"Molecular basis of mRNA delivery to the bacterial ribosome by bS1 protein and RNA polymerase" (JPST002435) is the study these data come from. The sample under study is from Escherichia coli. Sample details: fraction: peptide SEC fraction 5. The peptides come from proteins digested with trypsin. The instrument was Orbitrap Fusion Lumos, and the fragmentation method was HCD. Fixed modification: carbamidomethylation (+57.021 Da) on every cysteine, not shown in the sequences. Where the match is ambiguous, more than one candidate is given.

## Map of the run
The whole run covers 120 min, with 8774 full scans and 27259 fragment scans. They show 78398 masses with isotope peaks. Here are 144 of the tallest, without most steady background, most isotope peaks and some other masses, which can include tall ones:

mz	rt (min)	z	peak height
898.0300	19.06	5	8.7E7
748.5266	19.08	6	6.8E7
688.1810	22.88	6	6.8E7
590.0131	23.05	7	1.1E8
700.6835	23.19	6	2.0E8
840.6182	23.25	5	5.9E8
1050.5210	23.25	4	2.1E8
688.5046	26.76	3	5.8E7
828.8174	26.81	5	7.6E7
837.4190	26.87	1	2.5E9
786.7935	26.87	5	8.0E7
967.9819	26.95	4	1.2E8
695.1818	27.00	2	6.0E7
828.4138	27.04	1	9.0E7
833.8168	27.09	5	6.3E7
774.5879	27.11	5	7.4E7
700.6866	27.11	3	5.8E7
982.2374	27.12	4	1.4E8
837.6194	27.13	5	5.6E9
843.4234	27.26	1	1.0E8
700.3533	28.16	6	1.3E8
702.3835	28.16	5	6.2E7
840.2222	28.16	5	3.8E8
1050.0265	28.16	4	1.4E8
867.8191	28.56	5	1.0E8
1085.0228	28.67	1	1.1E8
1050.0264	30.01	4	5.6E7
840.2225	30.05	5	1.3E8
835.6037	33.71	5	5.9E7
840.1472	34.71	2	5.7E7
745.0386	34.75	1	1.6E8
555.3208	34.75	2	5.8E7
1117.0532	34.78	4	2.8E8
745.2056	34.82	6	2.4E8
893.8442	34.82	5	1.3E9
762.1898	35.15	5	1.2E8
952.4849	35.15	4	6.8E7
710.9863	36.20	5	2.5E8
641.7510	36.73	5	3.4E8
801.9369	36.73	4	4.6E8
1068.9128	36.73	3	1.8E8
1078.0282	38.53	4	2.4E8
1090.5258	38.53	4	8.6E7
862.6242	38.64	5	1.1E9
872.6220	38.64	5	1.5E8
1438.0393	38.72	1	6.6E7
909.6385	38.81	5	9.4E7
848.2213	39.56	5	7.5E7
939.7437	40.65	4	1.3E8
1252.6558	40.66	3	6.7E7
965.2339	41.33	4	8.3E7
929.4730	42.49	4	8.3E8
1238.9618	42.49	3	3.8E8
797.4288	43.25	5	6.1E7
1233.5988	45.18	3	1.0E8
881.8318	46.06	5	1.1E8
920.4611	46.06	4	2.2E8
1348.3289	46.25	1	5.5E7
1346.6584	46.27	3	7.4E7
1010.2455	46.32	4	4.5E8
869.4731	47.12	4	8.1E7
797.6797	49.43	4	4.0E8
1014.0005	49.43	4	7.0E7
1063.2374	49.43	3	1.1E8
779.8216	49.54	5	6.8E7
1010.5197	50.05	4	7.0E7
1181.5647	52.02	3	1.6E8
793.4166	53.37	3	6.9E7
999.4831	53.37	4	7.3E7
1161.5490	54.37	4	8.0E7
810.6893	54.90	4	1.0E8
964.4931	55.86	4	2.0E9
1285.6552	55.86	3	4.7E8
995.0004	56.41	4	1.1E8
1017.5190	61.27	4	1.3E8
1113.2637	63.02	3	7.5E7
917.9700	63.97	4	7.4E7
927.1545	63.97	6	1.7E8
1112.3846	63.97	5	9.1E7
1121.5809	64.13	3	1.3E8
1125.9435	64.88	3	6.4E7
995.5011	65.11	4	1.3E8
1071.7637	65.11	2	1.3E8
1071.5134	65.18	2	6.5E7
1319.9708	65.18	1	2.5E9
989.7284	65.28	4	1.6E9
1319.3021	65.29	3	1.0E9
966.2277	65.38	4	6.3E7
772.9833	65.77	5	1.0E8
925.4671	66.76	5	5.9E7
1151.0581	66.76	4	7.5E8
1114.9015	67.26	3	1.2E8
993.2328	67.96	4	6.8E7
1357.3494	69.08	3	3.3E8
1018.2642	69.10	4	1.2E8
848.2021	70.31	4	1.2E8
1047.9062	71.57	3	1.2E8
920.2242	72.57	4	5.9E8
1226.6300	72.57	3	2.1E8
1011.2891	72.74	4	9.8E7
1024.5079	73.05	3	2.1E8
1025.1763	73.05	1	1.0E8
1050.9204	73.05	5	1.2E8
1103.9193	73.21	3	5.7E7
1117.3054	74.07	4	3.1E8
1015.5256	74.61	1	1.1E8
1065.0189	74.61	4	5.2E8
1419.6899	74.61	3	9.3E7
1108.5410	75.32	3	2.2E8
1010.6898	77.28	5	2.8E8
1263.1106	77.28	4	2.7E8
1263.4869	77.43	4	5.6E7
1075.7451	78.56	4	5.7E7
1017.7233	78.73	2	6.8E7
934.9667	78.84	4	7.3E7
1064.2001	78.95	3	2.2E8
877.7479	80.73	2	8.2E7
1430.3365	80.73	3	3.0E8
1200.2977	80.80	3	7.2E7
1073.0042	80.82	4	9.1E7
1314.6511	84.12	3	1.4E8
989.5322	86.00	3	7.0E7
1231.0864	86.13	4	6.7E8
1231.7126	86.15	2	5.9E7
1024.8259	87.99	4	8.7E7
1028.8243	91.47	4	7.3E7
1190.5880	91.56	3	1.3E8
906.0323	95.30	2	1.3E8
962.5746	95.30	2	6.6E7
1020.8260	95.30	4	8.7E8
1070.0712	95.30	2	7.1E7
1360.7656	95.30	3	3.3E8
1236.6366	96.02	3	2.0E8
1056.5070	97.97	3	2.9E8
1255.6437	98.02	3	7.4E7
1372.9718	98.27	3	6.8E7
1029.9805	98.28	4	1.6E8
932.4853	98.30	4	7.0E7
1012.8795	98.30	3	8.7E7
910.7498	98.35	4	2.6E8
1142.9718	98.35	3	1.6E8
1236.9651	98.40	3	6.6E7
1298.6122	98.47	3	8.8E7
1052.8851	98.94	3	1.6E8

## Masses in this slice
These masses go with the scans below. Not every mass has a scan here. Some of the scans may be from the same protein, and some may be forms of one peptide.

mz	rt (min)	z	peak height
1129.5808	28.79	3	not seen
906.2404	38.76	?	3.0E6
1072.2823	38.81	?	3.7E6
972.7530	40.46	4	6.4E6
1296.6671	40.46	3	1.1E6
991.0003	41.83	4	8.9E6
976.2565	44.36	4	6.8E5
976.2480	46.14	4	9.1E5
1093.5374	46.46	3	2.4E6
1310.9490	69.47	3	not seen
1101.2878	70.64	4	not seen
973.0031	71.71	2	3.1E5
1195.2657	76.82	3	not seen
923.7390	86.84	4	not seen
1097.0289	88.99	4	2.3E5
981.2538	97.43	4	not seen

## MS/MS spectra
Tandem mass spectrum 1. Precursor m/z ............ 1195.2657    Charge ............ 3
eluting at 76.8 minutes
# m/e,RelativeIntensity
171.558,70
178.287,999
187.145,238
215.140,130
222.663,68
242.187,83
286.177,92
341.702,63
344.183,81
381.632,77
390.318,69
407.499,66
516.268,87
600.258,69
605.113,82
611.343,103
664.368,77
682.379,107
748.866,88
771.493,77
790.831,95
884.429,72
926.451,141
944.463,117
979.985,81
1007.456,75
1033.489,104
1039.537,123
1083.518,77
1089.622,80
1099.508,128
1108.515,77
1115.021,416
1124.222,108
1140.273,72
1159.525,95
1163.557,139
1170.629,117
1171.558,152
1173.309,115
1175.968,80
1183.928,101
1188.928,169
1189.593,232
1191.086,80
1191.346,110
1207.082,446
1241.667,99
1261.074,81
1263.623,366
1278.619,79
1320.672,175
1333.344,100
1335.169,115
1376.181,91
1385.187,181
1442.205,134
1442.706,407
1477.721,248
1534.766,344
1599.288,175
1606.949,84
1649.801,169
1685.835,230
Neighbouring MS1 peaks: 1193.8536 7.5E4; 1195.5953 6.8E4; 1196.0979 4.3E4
Best match: TLATELADELLAIYNANYQSEYRVEHEDIAK isolated at M+1
Estimated confidence: fairly high, 90%
Runners-up: none
Labelled peaks: 1033.489 y17^2+ | 1115.021 y18^2+ | 1171.558 y19^2+ | 1207.082 y20^2+ | 1263.623 y21^2+ | 1442.205 y24^2+ | 1477.721 y25^2+ | 215.140 b2 | 286.177 b3 | 516.268 b5 | 944.463 b9 | 1170.629 b11 | 1241.667 b12 | 1376.181 y23-NH3^2+ | 611.343 b6-H2O | 682.379 b7-H2O | 926.451 b9-H2O | 1039.537 b10-H2O | 187.145 a2 | 1188.928 prec-H2O^3+ | 344.183 int(TEL) | 1442.706 y24^2+ M+1

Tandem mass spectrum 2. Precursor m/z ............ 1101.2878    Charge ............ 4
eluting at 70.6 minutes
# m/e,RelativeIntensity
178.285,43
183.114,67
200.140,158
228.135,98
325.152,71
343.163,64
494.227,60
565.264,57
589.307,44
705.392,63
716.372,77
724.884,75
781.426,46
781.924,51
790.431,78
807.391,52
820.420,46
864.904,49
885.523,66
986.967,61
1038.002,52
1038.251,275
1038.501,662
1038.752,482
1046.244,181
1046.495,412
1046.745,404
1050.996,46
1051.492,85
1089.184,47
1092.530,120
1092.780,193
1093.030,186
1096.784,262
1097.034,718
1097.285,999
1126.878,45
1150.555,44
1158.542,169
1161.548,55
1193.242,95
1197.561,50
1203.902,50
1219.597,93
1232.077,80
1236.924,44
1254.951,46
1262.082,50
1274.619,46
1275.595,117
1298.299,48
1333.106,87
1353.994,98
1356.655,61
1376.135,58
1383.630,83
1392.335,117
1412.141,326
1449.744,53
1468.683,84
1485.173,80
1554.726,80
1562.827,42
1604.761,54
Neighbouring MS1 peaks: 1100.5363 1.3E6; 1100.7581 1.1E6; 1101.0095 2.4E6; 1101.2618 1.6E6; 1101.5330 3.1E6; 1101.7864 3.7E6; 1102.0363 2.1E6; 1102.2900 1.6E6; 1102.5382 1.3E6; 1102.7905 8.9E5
Best match: QVDPAALTVHYVTALGTDSFSQQMLDAWHGENVDTSLTQR
Estimated confidence: fairly high, 90%
Runners-up: none
Labelled peaks: 705.392 y6 | 820.420 y7 | 1219.597 y11 | 1356.655 y12 | 807.391 y14^2+ | 864.904 y15^2+ | 986.967 y17^2+ | 1050.996 y18^2+ | 1158.542 y20^2+ | 1232.077 y21^2+ | 1275.595 y22^2+ | 1333.106 y23^2+ | 1383.630 y24^2+ | 1412.141 y25^2+ | 1468.683 y26^2+ | 1554.726 y28^2+ | 1353.994 y37^3+ | 1392.335 y38^3+ | 228.135 b2 | 343.163 b3 | 790.431 b15^2+ | 325.152 b3-H2O | 494.227 b5-NH3 | 565.264 b6-NH3 | 589.307 b11-H2O^2+ | 1449.744 b14-NH3 | 724.884 b14-H2O^2+ | 1562.827 b15-NH3 | 781.426 b15-H2O^2+ | 781.924 b15-NH3^2+ | 200.140 a2 | 1096.784 prec-H2O^4+ | 1097.034 prec-NH3^4+ | 1051.492 y18^2+ M+1 | 1097.285 prec-NH3^4+ M+1

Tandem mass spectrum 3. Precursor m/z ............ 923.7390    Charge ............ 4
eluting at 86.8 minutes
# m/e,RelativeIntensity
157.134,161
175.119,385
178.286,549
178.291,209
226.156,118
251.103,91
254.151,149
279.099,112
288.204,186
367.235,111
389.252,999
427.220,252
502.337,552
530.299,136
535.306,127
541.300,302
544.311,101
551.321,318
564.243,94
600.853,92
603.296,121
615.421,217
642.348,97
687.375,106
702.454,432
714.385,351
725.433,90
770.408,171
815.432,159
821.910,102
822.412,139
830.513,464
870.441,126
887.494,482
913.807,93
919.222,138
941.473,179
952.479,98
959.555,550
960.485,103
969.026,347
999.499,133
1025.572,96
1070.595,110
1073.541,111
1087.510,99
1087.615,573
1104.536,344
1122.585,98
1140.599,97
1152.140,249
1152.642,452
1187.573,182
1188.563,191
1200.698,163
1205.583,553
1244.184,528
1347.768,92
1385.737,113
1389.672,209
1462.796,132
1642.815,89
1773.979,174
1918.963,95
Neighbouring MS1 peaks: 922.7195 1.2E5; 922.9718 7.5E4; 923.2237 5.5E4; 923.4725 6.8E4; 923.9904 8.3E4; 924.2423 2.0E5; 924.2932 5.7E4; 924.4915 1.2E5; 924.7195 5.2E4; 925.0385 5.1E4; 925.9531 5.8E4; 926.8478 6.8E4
Best match: AIENLTQGNYTPSPGVIYPTLDFLQEQSLITIR
Estimated confidence: high, 99%
Runners-up: none
Labelled peaks: 175.119 y1 | 288.204 y2 | 389.252 y3 | 502.337 y4 | 615.421 y5 | 702.454 y6 | 830.513 y7 | 959.555 y8 | 1087.615 y9 | 544.311 y9^2+ | 1200.698 y10 | 600.853 y10^2+ | 1347.768 y11 | 1462.796 y12 | 1773.979 y15 | 887.494 y15^2+ | 969.026 y16^2+ | 1025.572 y17^2+ | 1152.140 y20^2+ | 1244.184 y22^2+ | 541.300 b5 | 642.348 b6 | 770.408 b7 | 941.473 b9 | 1104.536 b10 | 1205.583 b11 | 1389.672 b13 | 1642.815 b16 | 1918.963 b18 | 1070.595 y9-NH3 | 535.306 y9-H2O^2+ | 1087.510 b10-NH3 | 1187.573 b11-H2O | 1188.563 b11-NH3 | 157.134 a2 | 254.151 int(PGV) | 367.235 int(PGVI) | 427.220 int(PTLD) | 530.299 int(PGVIY) | 551.321 int(PSPGVI) | 687.375 int(PTLDFL) | 1152.642 y20^2+ M+1

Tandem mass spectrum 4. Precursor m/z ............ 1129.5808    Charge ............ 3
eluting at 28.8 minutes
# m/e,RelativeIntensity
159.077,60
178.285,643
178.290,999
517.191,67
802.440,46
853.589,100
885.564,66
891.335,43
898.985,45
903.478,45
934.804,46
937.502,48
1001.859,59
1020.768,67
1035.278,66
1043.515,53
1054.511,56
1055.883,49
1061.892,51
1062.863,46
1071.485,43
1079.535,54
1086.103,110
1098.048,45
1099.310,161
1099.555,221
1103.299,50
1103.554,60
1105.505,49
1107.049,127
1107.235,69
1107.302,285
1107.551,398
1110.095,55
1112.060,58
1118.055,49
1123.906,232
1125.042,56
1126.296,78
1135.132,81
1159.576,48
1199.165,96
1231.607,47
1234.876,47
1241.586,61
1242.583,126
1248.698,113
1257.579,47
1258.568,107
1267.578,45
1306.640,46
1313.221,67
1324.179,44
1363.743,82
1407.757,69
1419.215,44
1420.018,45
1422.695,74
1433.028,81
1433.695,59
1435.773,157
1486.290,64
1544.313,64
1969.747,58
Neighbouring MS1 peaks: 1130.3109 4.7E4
Best match: DANDTGSTEVQVALLTAQINHLQGHFAE[Methyl]HKK
Estimated confidence: very low, 25%
Runners-up: DANDTGSTEVQVALLTAQINHLQGHFAEHK[Methyl]K [very low, 5%]
Localization is not certain.
Labelled peaks for the first candidate: 1135.132 y20^2+ | 1199.165 y21^2+ | 1248.698 y22^2+ | 1313.221 y23^2+ | 1363.743 y24^2+ | 1435.773 y26^2+ | 1486.290 y27^2+ | 517.191 b5 | 891.335 b9 | 159.077 a2 | 1123.906 prec-NH3^3+

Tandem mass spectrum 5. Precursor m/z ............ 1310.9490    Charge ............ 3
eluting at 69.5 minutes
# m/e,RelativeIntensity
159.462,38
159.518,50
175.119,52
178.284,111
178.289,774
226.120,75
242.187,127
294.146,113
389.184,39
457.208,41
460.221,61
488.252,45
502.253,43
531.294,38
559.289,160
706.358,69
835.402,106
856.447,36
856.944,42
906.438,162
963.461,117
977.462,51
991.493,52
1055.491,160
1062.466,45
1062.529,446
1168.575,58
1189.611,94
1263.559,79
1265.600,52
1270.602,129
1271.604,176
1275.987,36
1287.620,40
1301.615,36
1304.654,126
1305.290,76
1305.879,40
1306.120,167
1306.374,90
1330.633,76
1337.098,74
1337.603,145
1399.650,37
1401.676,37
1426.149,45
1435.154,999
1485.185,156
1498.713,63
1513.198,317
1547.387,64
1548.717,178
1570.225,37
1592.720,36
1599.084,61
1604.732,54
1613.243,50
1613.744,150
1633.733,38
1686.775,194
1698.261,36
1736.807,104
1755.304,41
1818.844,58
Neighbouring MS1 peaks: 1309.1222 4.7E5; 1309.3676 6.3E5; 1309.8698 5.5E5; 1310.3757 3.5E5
Best match: APQYVFEAGVPVFGVCYGMQTMAMQLGGHVEASNER
Estimated confidence: fairly high, 90%
Runners-up: none
Labelled peaks: 175.119 y1 | 1055.491 y10 | 1168.575 y11 | 1498.713 y14 | 1263.559 y23^2+ | 1337.098 y24^2+ | 1435.154 y26^2+ | 1513.198 y28^2+ | 1548.717 y29^2+ | 1613.243 y30^2+ | 1686.775 y31^2+ | 460.221 b4 | 559.289 b5 | 706.358 b6 | 835.402 b7 | 906.438 b8 | 963.461 b9 | 1062.529 b10 | 1426.149 y26-H2O^2+ | 531.294 a5 | 226.120 int(PQ) | 389.184 int(PQY) | 488.252 int(PQYV) | 1337.603 y24^2+ M+1 | 1613.744 y30^2+ M+1

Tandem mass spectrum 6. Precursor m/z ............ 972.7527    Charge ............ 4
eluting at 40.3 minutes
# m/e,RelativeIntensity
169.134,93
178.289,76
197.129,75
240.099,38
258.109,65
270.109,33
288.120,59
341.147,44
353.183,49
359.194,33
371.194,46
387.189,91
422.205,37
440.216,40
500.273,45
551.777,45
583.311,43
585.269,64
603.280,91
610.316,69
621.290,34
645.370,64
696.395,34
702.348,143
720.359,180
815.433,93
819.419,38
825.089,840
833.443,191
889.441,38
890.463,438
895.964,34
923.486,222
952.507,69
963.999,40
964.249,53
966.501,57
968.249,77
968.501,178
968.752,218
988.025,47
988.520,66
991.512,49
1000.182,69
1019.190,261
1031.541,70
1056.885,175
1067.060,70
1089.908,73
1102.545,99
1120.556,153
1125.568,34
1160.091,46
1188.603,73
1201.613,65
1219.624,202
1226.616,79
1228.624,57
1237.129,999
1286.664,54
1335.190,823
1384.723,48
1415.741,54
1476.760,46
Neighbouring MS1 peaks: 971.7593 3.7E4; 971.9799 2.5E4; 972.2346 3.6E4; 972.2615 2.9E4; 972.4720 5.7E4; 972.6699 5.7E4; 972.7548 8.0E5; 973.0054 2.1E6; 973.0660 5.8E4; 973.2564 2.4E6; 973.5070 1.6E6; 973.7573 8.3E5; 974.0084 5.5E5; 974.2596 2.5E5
Best match: EQLSYVIGTEVPVPGGEASAIQSVHITHVEDAANTLR
Estimated confidence: high, 99%
Runners-up: none
Labelled peaks: 645.370 y6 | 889.441 y8 | 1125.568 y10 | 1226.616 y11 | 1476.760 y13 | 895.964 y16^2+ | 952.507 y17^2+ | 988.025 y18^2+ | 1031.541 y19^2+ | 1067.060 y20^2+ | 1160.091 y22^2+ | 1188.603 y23^2+ | 1237.129 y24^2+ | 825.089 y24^3+ | 1286.664 y25^2+ | 1335.190 y26^2+ | 1384.723 y27^2+ | 923.486 y27^3+ | 966.501 y28^3+ | 1000.182 y29^3+ | 1019.190 y30^3+ | 1056.885 y31^3+ | 1089.908 y32^3+ | 258.109 b2 | 371.194 b3 | 621.290 b5 | 720.359 b6 | 833.443 b7 | 890.463 b8 | 991.512 b9 | 1120.556 b10 | 1219.624 b11 | 1415.741 b13 | 1228.624 y24-NH3^2+ | 240.099 b2-H2O | 353.183 b3-H2O | 440.216 b4-H2O | 603.280 b5-H2O | 702.348 b6-H2O | 815.433 b7-H2O | 1102.545 b10-H2O | 1201.613 b11-H2O | 968.249 prec-H2O^4+ | 968.501 prec-NH3^4+ | 169.134 int(VP-CO) | 197.129 int(VP) | 270.109 int(GTE-H2O) | 288.120 int(GTE) | 341.147 int(PGGE) | 387.189 int(GTEV) | 968.752 prec-NH3^4+ M+1 | 988.520 y18^2+ M+1

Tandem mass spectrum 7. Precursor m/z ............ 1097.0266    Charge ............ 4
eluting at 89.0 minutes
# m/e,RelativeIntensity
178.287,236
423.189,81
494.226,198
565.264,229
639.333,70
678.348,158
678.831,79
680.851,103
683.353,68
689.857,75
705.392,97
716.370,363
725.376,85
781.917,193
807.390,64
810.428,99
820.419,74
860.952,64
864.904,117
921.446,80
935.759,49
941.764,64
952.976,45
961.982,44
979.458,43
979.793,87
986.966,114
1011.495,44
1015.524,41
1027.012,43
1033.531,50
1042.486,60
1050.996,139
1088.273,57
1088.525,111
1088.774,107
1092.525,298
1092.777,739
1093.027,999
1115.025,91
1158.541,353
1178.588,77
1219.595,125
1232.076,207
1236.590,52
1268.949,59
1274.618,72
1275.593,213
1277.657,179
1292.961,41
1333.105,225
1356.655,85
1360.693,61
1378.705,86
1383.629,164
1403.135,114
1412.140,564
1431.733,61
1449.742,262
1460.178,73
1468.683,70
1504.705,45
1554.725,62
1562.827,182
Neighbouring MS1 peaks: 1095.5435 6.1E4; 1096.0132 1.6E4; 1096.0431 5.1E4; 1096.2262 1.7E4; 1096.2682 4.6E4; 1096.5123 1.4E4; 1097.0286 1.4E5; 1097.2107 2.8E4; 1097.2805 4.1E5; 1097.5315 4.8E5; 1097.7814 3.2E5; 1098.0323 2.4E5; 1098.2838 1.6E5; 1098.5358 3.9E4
Against scan 2, this peptide measures about 17.04 Da lighter. The peaks in common include scan 2's y20^2+, y21^2+, y22^2+, y23^2+, y24^2+, y25^2+, y26^2+ and y28^2+. Shifted by that mass, divided by the ion's charge: that scan's b15^2+ to 781.917.
Best match: [Gln->pyro-Glu]-QVDPAALTVHYVTALGTDSFSQQMLDAWHGENVDTSLTQR
Estimated confidence: high, 99%
Runners-up: none
Labelled peaks: 705.392 y6 | 820.419 y7 | 1033.531 y9 | 1219.595 y11 | 1356.655 y12 | 678.831 y12^2+ | 807.390 y14^2+ | 864.904 y15^2+ | 921.446 y16^2+ | 986.966 y17^2+ | 1050.996 y18^2+ | 1115.025 y19^2+ | 1158.541 y20^2+ | 1232.076 y21^2+ | 1275.593 y22^2+ | 1333.105 y23^2+ | 1383.629 y24^2+ | 1412.140 y25^2+ | 941.764 y25^3+ | 1468.683 y26^2+ | 979.458 y26^3+ | 1554.725 y28^2+ | 1236.590 y33^3+ | 423.189 b4 | 494.226 b5 | 565.264 b6 | 678.348 b7 | 1015.524 b10 | 1178.588 b11 | 1277.657 b12 | 639.333 b12^2+ | 1378.705 b13 | 689.857 b13^2+ | 1449.742 b14 | 725.376 b14^2+ | 1562.827 b15 | 781.917 b15^2+ | 810.428 b16^2+ | 860.952 b17^2+ | 961.982 b19^2+ | 1042.486 y18-NH3^2+ | 1403.135 y25-H2O^2+ | 1460.178 y26-NH3^2+ | 1360.693 b13-H2O | 680.851 b13-H2O^2+ | 1431.733 b14-H2O | 716.370 b14-H2O^2+ | 952.976 b19-H2O^2+ | 1027.012 b20-NH3^2+ | 1092.525 prec-H2O^4+ | 1092.777 prec-NH3^4+ | 979.793 y26^3+ M+1 | 1093.027 prec-NH3^4+ M+1

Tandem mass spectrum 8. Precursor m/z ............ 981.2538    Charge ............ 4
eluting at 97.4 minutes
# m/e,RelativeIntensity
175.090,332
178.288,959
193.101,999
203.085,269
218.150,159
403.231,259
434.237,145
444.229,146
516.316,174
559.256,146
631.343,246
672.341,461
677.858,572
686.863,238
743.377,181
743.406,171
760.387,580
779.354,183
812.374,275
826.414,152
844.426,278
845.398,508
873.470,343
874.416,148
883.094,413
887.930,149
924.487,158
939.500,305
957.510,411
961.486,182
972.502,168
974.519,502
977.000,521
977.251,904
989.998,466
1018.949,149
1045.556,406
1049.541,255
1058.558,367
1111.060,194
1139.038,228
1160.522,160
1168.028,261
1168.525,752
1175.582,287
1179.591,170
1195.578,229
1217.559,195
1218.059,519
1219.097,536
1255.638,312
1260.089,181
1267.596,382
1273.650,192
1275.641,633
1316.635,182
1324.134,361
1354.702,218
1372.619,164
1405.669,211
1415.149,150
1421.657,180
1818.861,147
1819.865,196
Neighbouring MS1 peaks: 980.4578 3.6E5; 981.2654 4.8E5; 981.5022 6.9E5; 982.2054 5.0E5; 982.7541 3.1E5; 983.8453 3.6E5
Best match: M[Oxidation]LTEANLNSLRLLNEM[Oxidation]AQQRGQSMAQMALSWLLK
Estimated confidence: low, 40%
Runners-up: M[Oxidation]LTEANLNSLRLLNEMAQQRGQSM[Oxidation]AQMALSWLLK [very low, 10%]; M[Oxidation]LTEANLNSLRLLNEMAQQRGQSMAQM[Oxidation]ALSWLLK [very low, 10%]
Localization is not certain.
Labelled peaks for the first candidate: 924.487 y16^2+ | 1219.097 y21^2+ | 1275.641 y22^2+ | 686.863 b12^2+ | 743.406 b13^2+ | 1354.702 b12-H2O | 677.858 b12-H2O^2+ | 977.000 prec-NH3^4+ | 977.251 prec-NH3^4+ M+1

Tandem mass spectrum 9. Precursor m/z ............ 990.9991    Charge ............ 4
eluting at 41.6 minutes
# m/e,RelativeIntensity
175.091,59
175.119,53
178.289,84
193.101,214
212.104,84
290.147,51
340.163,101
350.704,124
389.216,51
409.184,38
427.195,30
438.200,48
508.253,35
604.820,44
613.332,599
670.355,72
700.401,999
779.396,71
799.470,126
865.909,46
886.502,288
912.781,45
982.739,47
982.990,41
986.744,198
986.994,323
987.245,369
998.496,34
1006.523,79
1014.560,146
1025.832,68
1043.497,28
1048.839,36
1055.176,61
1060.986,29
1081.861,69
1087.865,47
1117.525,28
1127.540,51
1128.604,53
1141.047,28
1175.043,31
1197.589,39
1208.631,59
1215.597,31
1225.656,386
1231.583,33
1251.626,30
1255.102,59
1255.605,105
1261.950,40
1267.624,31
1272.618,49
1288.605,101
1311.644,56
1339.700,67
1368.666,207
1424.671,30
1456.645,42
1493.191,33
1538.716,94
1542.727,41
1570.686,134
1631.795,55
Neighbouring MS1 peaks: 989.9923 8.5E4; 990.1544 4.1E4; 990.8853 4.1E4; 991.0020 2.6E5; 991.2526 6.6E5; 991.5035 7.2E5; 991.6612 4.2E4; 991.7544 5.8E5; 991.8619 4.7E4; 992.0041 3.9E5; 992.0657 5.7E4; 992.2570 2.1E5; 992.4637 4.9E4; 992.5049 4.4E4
Best match: not identified

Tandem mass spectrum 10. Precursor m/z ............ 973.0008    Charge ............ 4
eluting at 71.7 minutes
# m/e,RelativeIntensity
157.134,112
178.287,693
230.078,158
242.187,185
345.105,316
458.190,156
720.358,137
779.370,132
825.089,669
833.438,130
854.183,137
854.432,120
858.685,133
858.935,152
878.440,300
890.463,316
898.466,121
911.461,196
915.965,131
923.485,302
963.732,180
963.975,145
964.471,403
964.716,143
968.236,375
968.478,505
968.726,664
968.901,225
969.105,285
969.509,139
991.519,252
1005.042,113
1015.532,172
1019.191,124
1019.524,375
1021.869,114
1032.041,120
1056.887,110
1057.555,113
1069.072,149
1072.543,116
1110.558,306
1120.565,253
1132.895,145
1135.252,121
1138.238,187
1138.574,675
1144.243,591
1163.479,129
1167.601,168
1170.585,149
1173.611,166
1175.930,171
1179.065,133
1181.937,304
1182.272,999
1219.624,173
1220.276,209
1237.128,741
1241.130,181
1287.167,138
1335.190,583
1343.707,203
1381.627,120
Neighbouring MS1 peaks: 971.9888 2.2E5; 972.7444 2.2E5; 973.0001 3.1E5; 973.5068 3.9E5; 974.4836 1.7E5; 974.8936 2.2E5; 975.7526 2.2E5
Best match: none found

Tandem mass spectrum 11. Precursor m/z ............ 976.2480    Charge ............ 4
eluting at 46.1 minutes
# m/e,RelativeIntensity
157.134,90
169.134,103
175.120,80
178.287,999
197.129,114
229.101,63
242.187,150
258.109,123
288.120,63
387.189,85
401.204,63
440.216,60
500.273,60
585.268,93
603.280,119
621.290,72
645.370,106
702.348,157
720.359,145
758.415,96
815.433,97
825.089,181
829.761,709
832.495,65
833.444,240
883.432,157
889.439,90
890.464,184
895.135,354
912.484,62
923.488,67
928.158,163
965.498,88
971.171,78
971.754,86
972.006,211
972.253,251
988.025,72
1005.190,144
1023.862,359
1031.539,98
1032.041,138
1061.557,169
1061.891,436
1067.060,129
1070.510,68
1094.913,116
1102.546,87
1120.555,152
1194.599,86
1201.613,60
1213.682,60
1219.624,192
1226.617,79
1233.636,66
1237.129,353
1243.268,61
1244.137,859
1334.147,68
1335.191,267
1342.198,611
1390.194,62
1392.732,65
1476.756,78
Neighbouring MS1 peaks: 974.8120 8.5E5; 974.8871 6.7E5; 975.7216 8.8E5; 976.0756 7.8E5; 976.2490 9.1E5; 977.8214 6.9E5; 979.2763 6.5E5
Best match: EQLSYVIGTEVPVPGGE[Methyl]ASAIQSVHITHVEDAANTLR
Estimated confidence: very low, 35%
Runners-up: none
Labelled peaks: 175.120 y1 | 645.370 y6 | 889.439 y8 | 1226.617 y11 | 1476.756 y13 | 988.025 y18^2+ | 1031.539 y19^2+ | 1067.060 y20^2+ | 1244.137 y24^2+ | 829.761 y24^3+ | 1342.198 y26^2+ | 895.135 y26^3+ | 928.158 y27^3+ | 971.171 y28^3+ | 1023.862 y30^3+ | 1061.557 y31^3+ | 258.109 b2 | 621.290 b5 | 720.359 b6 | 833.444 b7 | 890.464 b8 | 1120.555 b10 | 1219.624 b11 | 1005.190 b29^3+ | 440.216 b4-H2O | 603.280 b5-H2O | 702.348 b6-H2O | 815.433 b7-H2O | 1102.546 b10-H2O | 1201.613 b11-H2O | 971.754 prec-H2O^4+ | 972.006 prec-NH3^4+ | 169.134 int(VP-CO) | 197.129 int(VP) | 288.120 int(GTE) | 387.189 int(GTEV) | 401.204 int(IGTE) | 972.253 prec-NH3^4+ M+1 | 1032.041 y19^2+ M+1 | 1061.891 y31^3+ M+1

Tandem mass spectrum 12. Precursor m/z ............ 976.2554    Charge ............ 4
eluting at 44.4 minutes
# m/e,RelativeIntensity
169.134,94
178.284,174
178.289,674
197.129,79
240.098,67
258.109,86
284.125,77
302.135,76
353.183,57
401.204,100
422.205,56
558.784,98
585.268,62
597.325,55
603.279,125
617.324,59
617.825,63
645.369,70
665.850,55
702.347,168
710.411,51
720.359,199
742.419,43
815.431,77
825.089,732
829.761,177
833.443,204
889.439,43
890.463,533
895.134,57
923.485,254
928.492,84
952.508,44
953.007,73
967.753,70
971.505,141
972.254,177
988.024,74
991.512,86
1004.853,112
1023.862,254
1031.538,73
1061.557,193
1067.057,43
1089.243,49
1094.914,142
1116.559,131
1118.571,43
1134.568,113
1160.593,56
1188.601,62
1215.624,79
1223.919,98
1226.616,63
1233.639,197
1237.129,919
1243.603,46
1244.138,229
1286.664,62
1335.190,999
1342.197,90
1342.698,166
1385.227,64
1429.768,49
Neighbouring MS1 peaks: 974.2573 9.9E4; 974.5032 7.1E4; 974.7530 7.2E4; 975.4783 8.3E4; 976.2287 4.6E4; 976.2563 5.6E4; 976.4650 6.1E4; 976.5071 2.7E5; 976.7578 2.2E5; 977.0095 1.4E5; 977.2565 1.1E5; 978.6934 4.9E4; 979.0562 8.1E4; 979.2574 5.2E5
Best match: EQLSYVIGTE[Methyl]VPVPGGEASAIQSVHITHVEDAANTLR
Estimated confidence: low, 40%
Runners-up: none
Labelled peaks: 645.369 y6 | 889.439 y8 | 1226.616 y11 | 952.508 y17^2+ | 988.024 y18^2+ | 1031.538 y19^2+ | 1067.057 y20^2+ | 1188.601 y23^2+ | 1237.129 y24^2+ | 825.089 y24^3+ | 1286.664 y25^2+ | 1335.190 y26^2+ | 923.485 y27^3+ | 1004.853 y29^3+ | 1023.862 y30^3+ | 1061.557 y31^3+ | 258.109 b2 | 720.359 b6 | 833.443 b7 | 890.463 b8 | 991.512 b9 | 1134.568 b10 | 1233.639 b11 | 1429.768 b13 | 240.098 b2-H2O | 353.183 b3-H2O | 603.279 b5-H2O | 702.347 b6-H2O | 815.431 b7-H2O | 1116.559 b10-H2O | 169.134 int(VP-CO) | 197.129 int(VP) | 284.125 int(GTE[Methyl]-H2O) | 302.135 int(GTE[Methyl]) | 401.204 int(GTE[Methyl]V) | 953.007 y17^2+ M+1

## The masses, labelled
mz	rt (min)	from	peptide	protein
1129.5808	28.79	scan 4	DANDTGSTEVQVALLTAQINHLQGHFAE[Methyl]HKK (only a guess)	rpsO, if the peptide is right
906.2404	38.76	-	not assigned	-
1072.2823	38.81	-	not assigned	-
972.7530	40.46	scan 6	EQLSYVIGTEVPVPGGEASAIQSVHITHVEDAANTLR	gatZ
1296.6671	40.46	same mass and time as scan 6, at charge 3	EQLSYVIGTEVPVPGGEASAIQSVHITHVEDAANTLR	gatZ
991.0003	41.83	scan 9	not assigned	-
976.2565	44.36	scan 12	EQLSYVIGTE[Methyl]VPVPGGEASAIQSVHITHVEDAANTLR (only a guess)	gatZ, if the peptide is right
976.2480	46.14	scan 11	EQLSYVIGTEVPVPGGE[Methyl]ASAIQSVHITHVEDAANTLR (only a guess)	gatZ, if the peptide is right
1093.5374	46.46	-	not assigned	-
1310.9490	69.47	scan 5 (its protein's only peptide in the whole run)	APQYVFEAGVPVFGVCYGMQTMAMQLGGHVEASNER	guaA (rests on one peptide)
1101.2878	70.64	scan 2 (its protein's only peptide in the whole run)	QVDPAALTVHYVTALGTDSFSQQMLDAWHGENVDTSLTQR	kdgK (rests on one peptide)
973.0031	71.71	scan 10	not assigned	-
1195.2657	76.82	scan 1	TLATELADELLAIYNANYQSEYRVEHEDIAK isolated at M+1	pepN
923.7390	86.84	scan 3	AIENLTQGNYTPSPGVIYPTLDFLQEQSLITIR	yqjI
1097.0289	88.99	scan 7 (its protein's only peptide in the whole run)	[Gln->pyro-Glu]-QVDPAALTVHYVTALGTDSFSQQMLDAWHGENVDTSLTQR	kdgK (rests on one peptide)
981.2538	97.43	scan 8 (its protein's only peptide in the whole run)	M[Oxidation]LTEANLNSLRLLNEM[Oxidation]AQQRGQSMAQMALSWLLK (only a guess)	gpr, if the peptide is right (rests on one peptide)